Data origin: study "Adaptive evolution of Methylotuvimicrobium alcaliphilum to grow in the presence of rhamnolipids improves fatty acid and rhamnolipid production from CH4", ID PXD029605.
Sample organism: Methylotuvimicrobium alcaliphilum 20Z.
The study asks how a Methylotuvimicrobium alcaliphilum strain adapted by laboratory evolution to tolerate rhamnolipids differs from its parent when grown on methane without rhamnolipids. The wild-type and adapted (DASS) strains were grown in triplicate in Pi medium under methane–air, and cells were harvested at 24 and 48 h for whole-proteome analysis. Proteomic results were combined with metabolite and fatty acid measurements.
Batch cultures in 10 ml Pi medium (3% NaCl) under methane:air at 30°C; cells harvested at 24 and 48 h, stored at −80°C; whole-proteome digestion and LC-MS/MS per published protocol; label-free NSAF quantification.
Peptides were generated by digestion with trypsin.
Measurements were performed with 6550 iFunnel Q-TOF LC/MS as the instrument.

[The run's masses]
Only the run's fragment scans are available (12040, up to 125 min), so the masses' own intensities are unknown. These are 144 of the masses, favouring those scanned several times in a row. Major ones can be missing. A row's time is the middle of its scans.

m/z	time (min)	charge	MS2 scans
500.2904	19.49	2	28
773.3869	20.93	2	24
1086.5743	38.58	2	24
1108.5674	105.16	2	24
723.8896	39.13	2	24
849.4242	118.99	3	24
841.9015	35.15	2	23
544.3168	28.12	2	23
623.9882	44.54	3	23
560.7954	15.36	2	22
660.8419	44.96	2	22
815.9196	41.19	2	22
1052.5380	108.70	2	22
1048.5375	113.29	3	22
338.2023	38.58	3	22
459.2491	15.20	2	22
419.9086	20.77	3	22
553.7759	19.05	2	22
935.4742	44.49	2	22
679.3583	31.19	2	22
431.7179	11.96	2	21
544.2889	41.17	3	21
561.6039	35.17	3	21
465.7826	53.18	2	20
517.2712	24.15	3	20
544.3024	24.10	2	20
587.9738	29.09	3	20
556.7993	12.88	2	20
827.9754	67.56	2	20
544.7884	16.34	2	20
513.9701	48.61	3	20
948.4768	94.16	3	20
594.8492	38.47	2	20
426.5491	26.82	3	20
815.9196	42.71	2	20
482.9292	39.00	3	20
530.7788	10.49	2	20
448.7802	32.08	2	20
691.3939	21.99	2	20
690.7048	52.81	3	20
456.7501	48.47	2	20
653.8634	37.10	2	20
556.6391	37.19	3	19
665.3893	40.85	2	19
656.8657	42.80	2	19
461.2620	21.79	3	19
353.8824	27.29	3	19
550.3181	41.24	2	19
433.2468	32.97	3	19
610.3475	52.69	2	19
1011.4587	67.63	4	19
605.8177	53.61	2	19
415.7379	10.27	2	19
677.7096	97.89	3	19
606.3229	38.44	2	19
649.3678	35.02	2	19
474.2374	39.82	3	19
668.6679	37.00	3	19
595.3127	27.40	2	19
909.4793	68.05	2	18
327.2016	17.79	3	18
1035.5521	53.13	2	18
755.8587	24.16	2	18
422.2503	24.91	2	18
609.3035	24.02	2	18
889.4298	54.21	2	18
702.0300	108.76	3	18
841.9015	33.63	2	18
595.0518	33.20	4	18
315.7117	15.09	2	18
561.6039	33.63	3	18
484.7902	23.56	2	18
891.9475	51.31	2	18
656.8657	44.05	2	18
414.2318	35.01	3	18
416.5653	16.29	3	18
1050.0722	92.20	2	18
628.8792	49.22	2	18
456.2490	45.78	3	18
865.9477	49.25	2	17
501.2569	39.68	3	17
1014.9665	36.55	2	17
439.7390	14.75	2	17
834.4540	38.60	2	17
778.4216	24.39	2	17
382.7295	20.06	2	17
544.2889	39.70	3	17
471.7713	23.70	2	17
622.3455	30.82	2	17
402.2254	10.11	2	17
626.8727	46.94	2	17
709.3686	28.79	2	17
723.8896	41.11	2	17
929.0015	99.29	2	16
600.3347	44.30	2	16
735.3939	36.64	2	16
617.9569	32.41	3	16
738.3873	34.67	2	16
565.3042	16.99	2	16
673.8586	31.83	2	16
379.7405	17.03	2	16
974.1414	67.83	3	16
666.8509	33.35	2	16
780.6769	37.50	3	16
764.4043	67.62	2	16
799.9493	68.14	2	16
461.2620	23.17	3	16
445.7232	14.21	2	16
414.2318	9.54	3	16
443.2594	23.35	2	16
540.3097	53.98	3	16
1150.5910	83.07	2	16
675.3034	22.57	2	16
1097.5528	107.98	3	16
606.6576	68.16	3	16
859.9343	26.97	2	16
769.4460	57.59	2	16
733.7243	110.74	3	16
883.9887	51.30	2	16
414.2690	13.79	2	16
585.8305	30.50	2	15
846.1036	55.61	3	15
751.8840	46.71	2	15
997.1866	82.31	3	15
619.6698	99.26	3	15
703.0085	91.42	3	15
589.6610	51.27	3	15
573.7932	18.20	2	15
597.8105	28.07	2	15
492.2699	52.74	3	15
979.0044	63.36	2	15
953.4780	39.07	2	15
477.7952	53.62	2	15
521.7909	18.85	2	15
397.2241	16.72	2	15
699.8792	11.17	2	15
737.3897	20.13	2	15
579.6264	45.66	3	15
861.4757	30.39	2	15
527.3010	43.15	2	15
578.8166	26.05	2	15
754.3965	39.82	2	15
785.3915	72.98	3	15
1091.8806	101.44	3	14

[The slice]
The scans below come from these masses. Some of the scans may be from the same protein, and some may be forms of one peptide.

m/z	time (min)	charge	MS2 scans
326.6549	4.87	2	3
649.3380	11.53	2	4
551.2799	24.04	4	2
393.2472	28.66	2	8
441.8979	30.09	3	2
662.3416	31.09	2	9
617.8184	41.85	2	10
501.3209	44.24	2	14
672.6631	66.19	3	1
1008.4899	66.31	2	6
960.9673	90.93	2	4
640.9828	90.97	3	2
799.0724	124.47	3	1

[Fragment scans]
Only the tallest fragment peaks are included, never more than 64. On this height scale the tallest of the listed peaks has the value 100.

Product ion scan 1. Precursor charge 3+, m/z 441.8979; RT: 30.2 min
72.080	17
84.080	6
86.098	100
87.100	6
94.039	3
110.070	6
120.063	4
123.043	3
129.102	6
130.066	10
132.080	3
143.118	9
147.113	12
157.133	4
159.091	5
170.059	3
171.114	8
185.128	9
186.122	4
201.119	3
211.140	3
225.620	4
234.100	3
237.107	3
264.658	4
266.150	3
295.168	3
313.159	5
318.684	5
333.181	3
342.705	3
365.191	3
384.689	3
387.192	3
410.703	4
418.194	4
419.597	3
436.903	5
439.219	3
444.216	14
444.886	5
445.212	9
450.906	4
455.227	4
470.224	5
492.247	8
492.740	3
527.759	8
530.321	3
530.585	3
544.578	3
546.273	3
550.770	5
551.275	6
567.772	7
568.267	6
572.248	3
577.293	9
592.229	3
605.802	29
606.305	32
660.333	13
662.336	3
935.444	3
Suggested sequence: LGVAHWPTWEK (0.99)
Marked peaks: 86.098 imm(L/I), 606.305 y10 2+ M+1, 605.802 y10 2+, 72.080 imm(V), 444.216 y3-H2O, 660.333 y5, 147.113 y1, 130.066 y2-NH3 2+, 143.118 a2, 445.212 y3-NH3, 577.293 y9 2+, 492.247 y7 2+, 171.114 b2, 527.759 y8 2+, 84.080 imm(K-NH3), 129.102 y1-H2O, 87.100 imm(L/I) M+1, 110.070 imm(H), 159.091 imm(W), 365.191 int. GVAH

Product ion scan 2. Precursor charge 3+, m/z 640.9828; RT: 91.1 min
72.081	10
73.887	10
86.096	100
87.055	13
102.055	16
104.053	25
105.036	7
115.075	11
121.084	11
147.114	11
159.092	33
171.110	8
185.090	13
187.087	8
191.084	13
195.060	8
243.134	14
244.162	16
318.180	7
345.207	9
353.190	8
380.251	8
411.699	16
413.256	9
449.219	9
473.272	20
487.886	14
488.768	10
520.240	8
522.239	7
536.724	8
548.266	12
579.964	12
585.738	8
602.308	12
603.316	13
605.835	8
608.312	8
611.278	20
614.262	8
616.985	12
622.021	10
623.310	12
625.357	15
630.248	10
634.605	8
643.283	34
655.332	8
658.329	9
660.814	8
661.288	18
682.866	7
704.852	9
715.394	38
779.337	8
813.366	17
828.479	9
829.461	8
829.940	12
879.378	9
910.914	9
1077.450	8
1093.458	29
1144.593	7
Suggested sequence: MGFIDDVEWILEQTPK (0.99)
Marked peaks: 86.096 imm(L/I), 715.394 y6, 159.092 imm(W), 1093.458 b9, 104.053 imm(M), 473.272 y4, 102.055 imm(E), 244.162 y2, 602.308 y5, 147.114 y1, 72.081 imm(V), 449.219 b4, 345.207 y3, 828.479 y7, 318.180 int. GFI

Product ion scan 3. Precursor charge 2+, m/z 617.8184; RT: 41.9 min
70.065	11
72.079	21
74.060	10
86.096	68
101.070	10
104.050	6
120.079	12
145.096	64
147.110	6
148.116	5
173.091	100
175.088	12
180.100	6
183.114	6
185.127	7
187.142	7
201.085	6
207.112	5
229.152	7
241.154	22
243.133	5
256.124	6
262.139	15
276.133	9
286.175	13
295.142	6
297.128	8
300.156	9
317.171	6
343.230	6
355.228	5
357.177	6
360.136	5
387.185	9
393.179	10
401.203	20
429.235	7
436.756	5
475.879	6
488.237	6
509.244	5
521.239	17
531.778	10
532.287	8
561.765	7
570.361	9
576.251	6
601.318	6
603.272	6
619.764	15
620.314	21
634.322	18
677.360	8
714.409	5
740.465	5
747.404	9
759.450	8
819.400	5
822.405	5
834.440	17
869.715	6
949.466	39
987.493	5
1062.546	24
Suggested sequence: TALDSLLQMDK (0.99)
Marked peaks: 173.091 b2, 86.096 imm(L/I), 145.096 a2, 949.466 y8, 1062.546 y9, 401.203 b4, 634.322 y5, 834.440 y7, 521.239 y4, 262.139 y2, 286.175 b3, 393.179 y3, 531.778 y9 2+, 101.070 imm(Q), 74.060 a1, 387.185 int. ALDS, 747.404 y6, 300.156 int. ALD, 185.127 int. AL, 429.235 int. LDSL, 601.318 b6, 488.237 b5, 104.050 imm(M), 714.409 b7

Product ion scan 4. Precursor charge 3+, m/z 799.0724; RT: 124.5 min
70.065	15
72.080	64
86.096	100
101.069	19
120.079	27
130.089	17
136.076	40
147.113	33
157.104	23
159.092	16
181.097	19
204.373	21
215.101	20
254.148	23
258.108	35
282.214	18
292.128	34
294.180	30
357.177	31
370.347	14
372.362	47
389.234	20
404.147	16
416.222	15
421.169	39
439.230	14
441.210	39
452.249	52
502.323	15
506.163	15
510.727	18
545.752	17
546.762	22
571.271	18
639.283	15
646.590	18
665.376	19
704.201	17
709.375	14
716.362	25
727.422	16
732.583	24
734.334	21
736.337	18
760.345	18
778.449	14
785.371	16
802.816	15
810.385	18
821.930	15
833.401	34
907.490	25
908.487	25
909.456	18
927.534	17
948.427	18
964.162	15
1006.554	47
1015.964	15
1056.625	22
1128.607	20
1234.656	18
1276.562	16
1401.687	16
Suggested sequence: YQEVDVVDAAADLVEQVVSAFK (0.99)
Marked peaks: 86.096 imm(L/I), 72.080 imm(V), 452.249 y4, 1006.554 y9, 136.076 imm(Y), 421.169 b3, 258.108 int. QE, 292.128 b2, 833.401 b7, 147.113 y1, 357.177 int. QEV, 294.180 y2, 120.079 imm(F), 908.487 y8 M+1, 907.490 y8, 734.334 b6, 215.101 int. VD, 101.069 imm(Q), 948.427 b8, 1234.656 y11, 404.147 b3-NH3, 1276.562 b12, 778.449 y7

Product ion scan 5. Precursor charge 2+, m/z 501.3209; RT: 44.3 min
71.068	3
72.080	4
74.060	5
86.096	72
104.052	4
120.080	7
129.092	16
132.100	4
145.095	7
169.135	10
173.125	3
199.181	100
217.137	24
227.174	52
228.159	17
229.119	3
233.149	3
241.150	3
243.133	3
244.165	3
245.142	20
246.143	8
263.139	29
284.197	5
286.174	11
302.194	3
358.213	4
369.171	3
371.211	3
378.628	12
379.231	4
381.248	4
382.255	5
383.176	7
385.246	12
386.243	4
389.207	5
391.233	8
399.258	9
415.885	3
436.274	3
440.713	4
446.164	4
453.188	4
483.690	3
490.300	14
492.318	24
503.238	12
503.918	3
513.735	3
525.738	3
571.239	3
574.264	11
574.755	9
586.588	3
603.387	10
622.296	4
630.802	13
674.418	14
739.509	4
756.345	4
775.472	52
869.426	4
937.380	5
Suggested sequence: unknown

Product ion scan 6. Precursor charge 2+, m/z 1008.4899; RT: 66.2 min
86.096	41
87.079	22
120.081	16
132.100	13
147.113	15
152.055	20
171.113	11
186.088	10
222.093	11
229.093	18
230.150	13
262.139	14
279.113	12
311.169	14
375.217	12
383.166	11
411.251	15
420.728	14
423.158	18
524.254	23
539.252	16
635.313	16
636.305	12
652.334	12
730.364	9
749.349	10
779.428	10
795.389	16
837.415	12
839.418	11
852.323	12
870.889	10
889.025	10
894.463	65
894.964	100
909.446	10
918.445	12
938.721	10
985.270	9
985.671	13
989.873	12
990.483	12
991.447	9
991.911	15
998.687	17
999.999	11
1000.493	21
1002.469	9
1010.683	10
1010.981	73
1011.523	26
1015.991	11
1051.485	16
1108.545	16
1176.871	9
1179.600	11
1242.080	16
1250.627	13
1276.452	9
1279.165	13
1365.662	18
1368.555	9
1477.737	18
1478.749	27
Suggested sequence: NNPGGVLNAAVDVSDAFLDK (0.90)
Marked peaks: 894.463 y8, 86.096 imm(L/I), 1478.749 y14 M+1, 1000.493 p-NH3 2+ M+1, 229.093 b2, 1477.737 y14, 423.158 b5-NH3, 120.081 imm(F), 1108.545 y10, 539.252 b6, 795.389 y7, 635.313 b7-NH3, 147.113 y1, 262.139 y2, 311.169 int. PGGV, 1250.627 y12, 375.217 y3, 837.415 b9, 990.483 b11-NH3, 652.334 b7, 999.999 p-NH3 2+, 1179.600 y11, 383.166 b4, 749.349 b8-NH3, 730.364 y14-H2O 2+

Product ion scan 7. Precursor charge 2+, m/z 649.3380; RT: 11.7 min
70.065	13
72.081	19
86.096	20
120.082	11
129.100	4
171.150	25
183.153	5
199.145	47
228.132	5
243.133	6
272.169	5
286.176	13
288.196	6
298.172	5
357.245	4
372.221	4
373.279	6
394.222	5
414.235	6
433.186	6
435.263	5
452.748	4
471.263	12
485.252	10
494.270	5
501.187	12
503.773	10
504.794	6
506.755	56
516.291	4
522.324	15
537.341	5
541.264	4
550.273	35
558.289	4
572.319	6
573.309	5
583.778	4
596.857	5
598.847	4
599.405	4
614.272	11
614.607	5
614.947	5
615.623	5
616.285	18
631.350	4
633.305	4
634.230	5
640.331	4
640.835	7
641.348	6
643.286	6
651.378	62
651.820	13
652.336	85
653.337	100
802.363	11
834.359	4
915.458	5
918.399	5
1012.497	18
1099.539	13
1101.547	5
Suggested sequence: VVSPIDDTPAQR (0.99)
Marked peaks: 506.755 y9 2+, 199.145 b2, 550.273 y10 2+, 171.150 a2, 86.096 imm(L/I), 72.081 imm(V), 1012.497 y9, 70.065 imm(P), 286.176 b3, 1099.539 y10, 471.263 y4, 802.363 y7, 640.835 p-NH3 2+, 572.319 y5, 915.458 y8, 541.264 y10-H2O 2+, 640.331 p-H2O 2+

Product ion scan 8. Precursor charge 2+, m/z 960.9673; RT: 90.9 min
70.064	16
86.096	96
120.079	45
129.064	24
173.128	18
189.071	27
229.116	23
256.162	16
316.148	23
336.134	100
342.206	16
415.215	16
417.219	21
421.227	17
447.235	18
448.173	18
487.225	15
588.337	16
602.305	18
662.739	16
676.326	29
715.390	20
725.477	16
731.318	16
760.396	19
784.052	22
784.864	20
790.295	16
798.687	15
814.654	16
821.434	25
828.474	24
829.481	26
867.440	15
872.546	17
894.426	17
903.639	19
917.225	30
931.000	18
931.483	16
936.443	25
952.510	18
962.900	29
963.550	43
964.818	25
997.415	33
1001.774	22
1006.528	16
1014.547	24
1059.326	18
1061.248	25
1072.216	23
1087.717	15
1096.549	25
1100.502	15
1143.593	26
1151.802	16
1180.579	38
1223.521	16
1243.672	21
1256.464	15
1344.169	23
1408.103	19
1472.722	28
The same neutral mass as scan 2, in a different charge state and at about the same time. Shared peaks include scan 2's y5, y6 and y7.
Suggested sequence: MGFIDDVEWILEQTPK (0.99)
Marked peaks: 336.134 b3, 86.096 imm(L/I), 120.079 imm(F), 1472.722 y12, 189.071 b2, 1143.593 y9, 1014.547 y8, 828.474 y7, 715.390 y6, 602.305 y5, 70.064 imm(P)

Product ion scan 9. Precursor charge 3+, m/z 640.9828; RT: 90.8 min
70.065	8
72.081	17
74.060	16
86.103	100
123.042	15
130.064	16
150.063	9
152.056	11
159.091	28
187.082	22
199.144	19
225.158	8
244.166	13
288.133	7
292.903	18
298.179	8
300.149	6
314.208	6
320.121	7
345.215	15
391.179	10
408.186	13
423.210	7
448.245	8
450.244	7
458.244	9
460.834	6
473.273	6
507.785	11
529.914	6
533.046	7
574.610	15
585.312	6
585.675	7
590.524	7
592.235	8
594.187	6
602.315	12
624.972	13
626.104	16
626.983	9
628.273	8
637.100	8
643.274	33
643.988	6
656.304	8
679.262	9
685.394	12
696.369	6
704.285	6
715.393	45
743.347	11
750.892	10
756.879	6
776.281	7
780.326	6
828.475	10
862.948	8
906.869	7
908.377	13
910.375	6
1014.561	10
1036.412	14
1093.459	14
The same precursor as scan 2 and at about the same time. The peaks in common include that scan's b9, y2, y3, y4, y5, y6 and y7.
Suggested sequence: MGFIDDVEWILEQTPK (0.99)
Marked peaks: 715.393 y6, 159.091 imm(W), 72.081 imm(V), 74.060 y1 2+, 345.215 y3, 1093.459 b9, 244.166 y2, 602.315 y5, 507.785 y8 2+, 828.475 y7, 1014.561 y8, 70.065 imm(P), 473.273 y4

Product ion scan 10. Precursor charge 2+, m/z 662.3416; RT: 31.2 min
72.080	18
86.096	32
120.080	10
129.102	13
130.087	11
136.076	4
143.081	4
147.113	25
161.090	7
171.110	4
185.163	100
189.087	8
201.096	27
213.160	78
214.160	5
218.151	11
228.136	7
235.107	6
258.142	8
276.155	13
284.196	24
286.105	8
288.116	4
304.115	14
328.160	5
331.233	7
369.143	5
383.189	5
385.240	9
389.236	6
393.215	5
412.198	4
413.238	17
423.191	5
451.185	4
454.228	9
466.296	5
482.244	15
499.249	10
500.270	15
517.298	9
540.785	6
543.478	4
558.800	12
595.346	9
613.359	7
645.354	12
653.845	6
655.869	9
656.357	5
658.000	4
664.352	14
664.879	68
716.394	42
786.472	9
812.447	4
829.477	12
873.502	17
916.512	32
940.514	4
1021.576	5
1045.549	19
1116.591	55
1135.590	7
Suggested sequence: LGVAHWPTWEK (0.90)
Marked peaks: 86.096 imm(L/I), 147.113 y1, 72.080 imm(V), 664.352 b6, 129.102 y1-H2O, 276.155 y2, 130.087 y1-NH3, 258.142 y2-H2O, 1135.590 y9-H2O, 653.845 p-NH3 2+, 171.110 b2

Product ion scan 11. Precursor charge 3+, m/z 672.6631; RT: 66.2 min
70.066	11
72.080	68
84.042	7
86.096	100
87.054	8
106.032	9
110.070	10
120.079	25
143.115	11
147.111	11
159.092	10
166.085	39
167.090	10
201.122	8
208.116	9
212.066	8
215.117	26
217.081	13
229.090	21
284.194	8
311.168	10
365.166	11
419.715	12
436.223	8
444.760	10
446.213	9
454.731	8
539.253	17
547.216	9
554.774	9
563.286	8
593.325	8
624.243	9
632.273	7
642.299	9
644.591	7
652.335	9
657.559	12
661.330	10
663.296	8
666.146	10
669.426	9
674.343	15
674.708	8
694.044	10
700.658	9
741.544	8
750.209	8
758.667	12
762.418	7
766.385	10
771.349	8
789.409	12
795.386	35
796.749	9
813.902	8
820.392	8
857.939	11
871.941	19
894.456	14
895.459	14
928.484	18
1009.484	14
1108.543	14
Same neutral mass as scan 6, at another charge and at about the same time. The peaks in common include scan 6's b2, b6, b7, y1, y7, y8 and y10.
Suggested sequence: NNPGGVLNAAVDVSDAFLDK (0.90)
Marked peaks: 86.096 imm(L/I), 72.080 imm(V), 795.386 y7, 120.079 imm(F), 229.090 b2, 539.253 b6, 895.459 y8 M+1, 894.456 y8, 1009.484 y9, 1108.543 y10, 147.111 y1, 70.066 imm(P), 766.385 b8, 311.168 int. PGGV, 652.335 b7, 554.774 y10 2+, 212.066 b2-NH3, 820.392 b9-NH3, 593.325 y5, 87.054 a1

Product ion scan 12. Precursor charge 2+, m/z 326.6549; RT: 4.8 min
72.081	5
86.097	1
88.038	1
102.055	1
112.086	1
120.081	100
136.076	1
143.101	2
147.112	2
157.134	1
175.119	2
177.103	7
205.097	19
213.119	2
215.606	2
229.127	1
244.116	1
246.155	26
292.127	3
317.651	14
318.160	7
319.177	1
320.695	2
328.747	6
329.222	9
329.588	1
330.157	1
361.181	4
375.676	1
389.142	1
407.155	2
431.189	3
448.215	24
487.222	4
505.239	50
Suggested sequence: not identified

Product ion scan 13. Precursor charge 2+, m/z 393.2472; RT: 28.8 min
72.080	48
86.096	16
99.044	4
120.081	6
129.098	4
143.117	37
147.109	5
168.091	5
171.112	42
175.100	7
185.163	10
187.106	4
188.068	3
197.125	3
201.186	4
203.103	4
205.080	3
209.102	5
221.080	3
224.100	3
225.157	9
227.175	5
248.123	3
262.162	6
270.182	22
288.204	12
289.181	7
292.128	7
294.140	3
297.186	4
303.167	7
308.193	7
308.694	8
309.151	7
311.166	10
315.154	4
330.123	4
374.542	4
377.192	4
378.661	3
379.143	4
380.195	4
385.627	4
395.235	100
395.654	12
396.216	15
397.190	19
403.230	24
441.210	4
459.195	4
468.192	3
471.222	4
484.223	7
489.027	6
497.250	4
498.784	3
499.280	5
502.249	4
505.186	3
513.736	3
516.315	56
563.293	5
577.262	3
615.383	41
Suggested sequence: GLVLDLR (0.95)
Marked peaks: 516.315 y4, 72.080 imm(V), 171.112 b2, 615.383 y5, 143.117 a2, 403.230 y3, 270.182 b3, 86.096 imm(L/I), 288.204 y2, 308.193 y5 2+

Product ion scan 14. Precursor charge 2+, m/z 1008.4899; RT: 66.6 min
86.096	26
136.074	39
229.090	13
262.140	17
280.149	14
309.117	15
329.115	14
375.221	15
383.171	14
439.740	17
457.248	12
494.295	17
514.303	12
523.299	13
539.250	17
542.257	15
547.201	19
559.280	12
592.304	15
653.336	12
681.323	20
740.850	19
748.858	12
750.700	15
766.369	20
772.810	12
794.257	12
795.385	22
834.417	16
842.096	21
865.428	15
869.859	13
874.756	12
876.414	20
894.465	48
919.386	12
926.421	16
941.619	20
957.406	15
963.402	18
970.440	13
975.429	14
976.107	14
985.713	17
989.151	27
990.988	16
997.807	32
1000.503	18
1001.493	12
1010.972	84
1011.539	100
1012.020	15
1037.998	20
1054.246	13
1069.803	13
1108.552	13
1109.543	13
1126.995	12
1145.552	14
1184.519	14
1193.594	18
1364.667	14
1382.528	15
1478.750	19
Same precursor as scan 6 and at about the same time. Recurring here: scan 6's b2, b4, b6, y2, y3, y7, y8 and y10.
Suggested sequence: NNPGGVLNAAVDVSDAFLDK (0.90)
Marked peaks: 894.465 y8, 86.096 imm(L/I), 795.385 y7, 539.250 b6, 262.140 y2, 375.221 y3, 309.117 b3-NH3, 1364.667 y13, 383.171 b4, 229.090 b2, 1108.552 y10

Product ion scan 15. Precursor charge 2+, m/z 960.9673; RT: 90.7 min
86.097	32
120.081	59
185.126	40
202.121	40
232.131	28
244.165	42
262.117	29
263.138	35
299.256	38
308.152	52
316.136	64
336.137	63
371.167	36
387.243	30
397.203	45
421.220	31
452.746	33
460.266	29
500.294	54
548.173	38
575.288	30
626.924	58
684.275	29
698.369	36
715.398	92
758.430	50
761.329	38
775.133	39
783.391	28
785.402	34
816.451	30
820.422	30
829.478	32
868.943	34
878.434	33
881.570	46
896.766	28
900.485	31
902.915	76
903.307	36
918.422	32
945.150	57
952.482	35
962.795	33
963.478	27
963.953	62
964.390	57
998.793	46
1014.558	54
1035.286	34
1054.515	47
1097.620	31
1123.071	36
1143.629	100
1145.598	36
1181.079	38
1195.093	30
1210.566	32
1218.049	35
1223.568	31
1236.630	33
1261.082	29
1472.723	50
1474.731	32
Same precursor as scan 8 and at about the same time. Shared peaks include scan 8's b3, y6, y8 and y12.
Suggested sequence: MGFIDDVEWILEQTPK (0.90)
Marked peaks: 715.398 y6, 336.137 b3, 120.081 imm(F), 1014.558 y8, 1472.723 y12, 244.165 y2, 698.369 y6-NH3, 86.097 imm(L/I)

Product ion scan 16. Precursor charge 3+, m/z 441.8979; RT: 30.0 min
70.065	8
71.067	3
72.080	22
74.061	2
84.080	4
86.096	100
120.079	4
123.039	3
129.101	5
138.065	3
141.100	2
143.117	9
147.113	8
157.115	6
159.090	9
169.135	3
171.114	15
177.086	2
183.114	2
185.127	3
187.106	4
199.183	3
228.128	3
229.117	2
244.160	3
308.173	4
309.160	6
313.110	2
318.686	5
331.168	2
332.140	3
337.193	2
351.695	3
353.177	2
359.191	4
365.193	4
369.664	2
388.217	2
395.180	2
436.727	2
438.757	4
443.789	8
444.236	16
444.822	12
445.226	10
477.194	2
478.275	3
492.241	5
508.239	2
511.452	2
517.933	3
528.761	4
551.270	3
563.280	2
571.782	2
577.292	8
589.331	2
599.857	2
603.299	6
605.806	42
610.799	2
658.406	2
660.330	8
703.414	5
The same precursor as scan 1 and at about the same time. Recurring here: that scan's b2, y1, y5, y7 2+, y9 2+ and y10 2+.
Suggested sequence: LGVAHWPTWEK (0.99)
Marked peaks: 86.096 imm(L/I), 605.806 y10 2+, 72.080 imm(V), 171.114 b2, 143.117 a2, 159.090 imm(W), 147.113 y1, 660.330 y5, 577.292 y9 2+, 70.065 imm(P), 129.101 y1-H2O, 492.241 y7 2+, 365.193 int. GVAH, 84.080 imm(K-NH3), 308.173 int. VAH, 478.275 b5, 395.180 int. AHW, 563.280 y4, 74.061 y1 2+

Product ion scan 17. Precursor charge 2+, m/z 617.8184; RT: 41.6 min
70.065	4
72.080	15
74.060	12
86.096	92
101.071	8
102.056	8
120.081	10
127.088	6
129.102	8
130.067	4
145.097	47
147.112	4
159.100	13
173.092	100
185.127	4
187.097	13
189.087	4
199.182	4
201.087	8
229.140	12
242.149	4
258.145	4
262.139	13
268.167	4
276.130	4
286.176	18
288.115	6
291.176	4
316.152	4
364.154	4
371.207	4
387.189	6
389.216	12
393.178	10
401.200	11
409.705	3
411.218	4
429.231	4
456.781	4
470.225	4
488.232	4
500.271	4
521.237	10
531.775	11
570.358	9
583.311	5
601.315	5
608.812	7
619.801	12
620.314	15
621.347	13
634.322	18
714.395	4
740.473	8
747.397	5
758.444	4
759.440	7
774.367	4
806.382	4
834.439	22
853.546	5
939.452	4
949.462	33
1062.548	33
Same precursor as scan 3 and at about the same time. Recurring here: that scan's y3, y4, y5, y6, y7, y8, y9 and y9 2+.
Suggested sequence: TALDSLLQMDK (0.99)
Marked peaks: 173.092 b2, 86.096 imm(L/I), 145.097 a2, 1062.548 y9, 949.462 y8, 834.439 y7, 634.322 y5, 286.176 b3, 262.139 y2, 74.060 a1, 401.200 b4, 531.775 y9 2+, 521.237 y4, 393.178 y3, 101.071 imm(Q), 129.102 y1-H2O, 608.812 p-H2O 2+, 387.189 int. ALDS, 747.397 y6, 583.311 b6-H2O, 601.315 b6, 242.149 int. LQ, 488.232 b5, 470.225 b5-H2O, 147.112 y1, 429.231 int. LDSL, 714.395 b7, 316.152 int. LDS, 268.167 b3-H2O, 185.127 int. AL

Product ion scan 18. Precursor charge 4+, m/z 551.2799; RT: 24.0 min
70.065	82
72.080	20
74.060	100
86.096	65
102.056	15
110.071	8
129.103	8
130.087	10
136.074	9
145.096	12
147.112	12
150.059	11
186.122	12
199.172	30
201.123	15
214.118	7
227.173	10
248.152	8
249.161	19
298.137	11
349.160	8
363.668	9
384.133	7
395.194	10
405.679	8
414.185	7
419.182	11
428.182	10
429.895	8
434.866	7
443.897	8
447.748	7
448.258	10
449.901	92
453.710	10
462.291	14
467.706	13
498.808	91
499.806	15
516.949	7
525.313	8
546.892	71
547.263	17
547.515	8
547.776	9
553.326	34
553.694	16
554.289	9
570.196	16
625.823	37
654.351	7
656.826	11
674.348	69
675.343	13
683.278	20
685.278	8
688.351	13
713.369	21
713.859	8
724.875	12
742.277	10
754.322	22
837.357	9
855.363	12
Suggested sequence: unknown

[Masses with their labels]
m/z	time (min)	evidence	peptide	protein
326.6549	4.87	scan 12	unlabelled	-
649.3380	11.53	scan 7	VVSPIDDTPAQR	Peptidase S41A, C-terminal protease (G4SYD7)
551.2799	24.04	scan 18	unlabelled	-
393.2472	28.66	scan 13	GLVLDLR	Peptidase S41A, C-terminal protease (G4SYD7)
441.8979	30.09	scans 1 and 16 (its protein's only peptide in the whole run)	LGVAHWPTWEK	(S)-ureidoglycine aminohydrolase cupin domain-containing protein (G4ST58) (rests on one peptide)
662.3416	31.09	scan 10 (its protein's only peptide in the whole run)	LGVAHWPTWEK	(S)-ureidoglycine aminohydrolase cupin domain-containing protein (G4ST58) (rests on one peptide)
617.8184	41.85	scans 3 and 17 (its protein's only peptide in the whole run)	TALDSLLQMDK	Uncharacterized protein (G4T4E8) (rests on one peptide)
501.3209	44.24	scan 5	unlabelled	-
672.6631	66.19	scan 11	NNPGGVLNAAVDVSDAFLDK	Peptidase S41A, C-terminal protease (G4SYD7)
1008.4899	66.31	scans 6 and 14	NNPGGVLNAAVDVSDAFLDK	Peptidase S41A, C-terminal protease (G4SYD7)
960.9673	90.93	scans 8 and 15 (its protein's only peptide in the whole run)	MGFIDDVEWILEQTPK	deaD (rests on one peptide)
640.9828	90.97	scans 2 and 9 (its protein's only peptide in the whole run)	MGFIDDVEWILEQTPK	deaD (rests on one peptide)
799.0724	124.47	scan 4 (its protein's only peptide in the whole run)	YQEVDVVDAAADLVEQVVSAFK	Methyltransferase type 12 (G4SYW6) (rests on one peptide)

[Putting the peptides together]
- Scans 6, 7, 11, 13 and 14: 3 peptides of Peptidase S41A, C-terminal protease (MEALZ_0439, G4SYD7). These scans cover residues 118-129 and 235-261 of its 438 residues.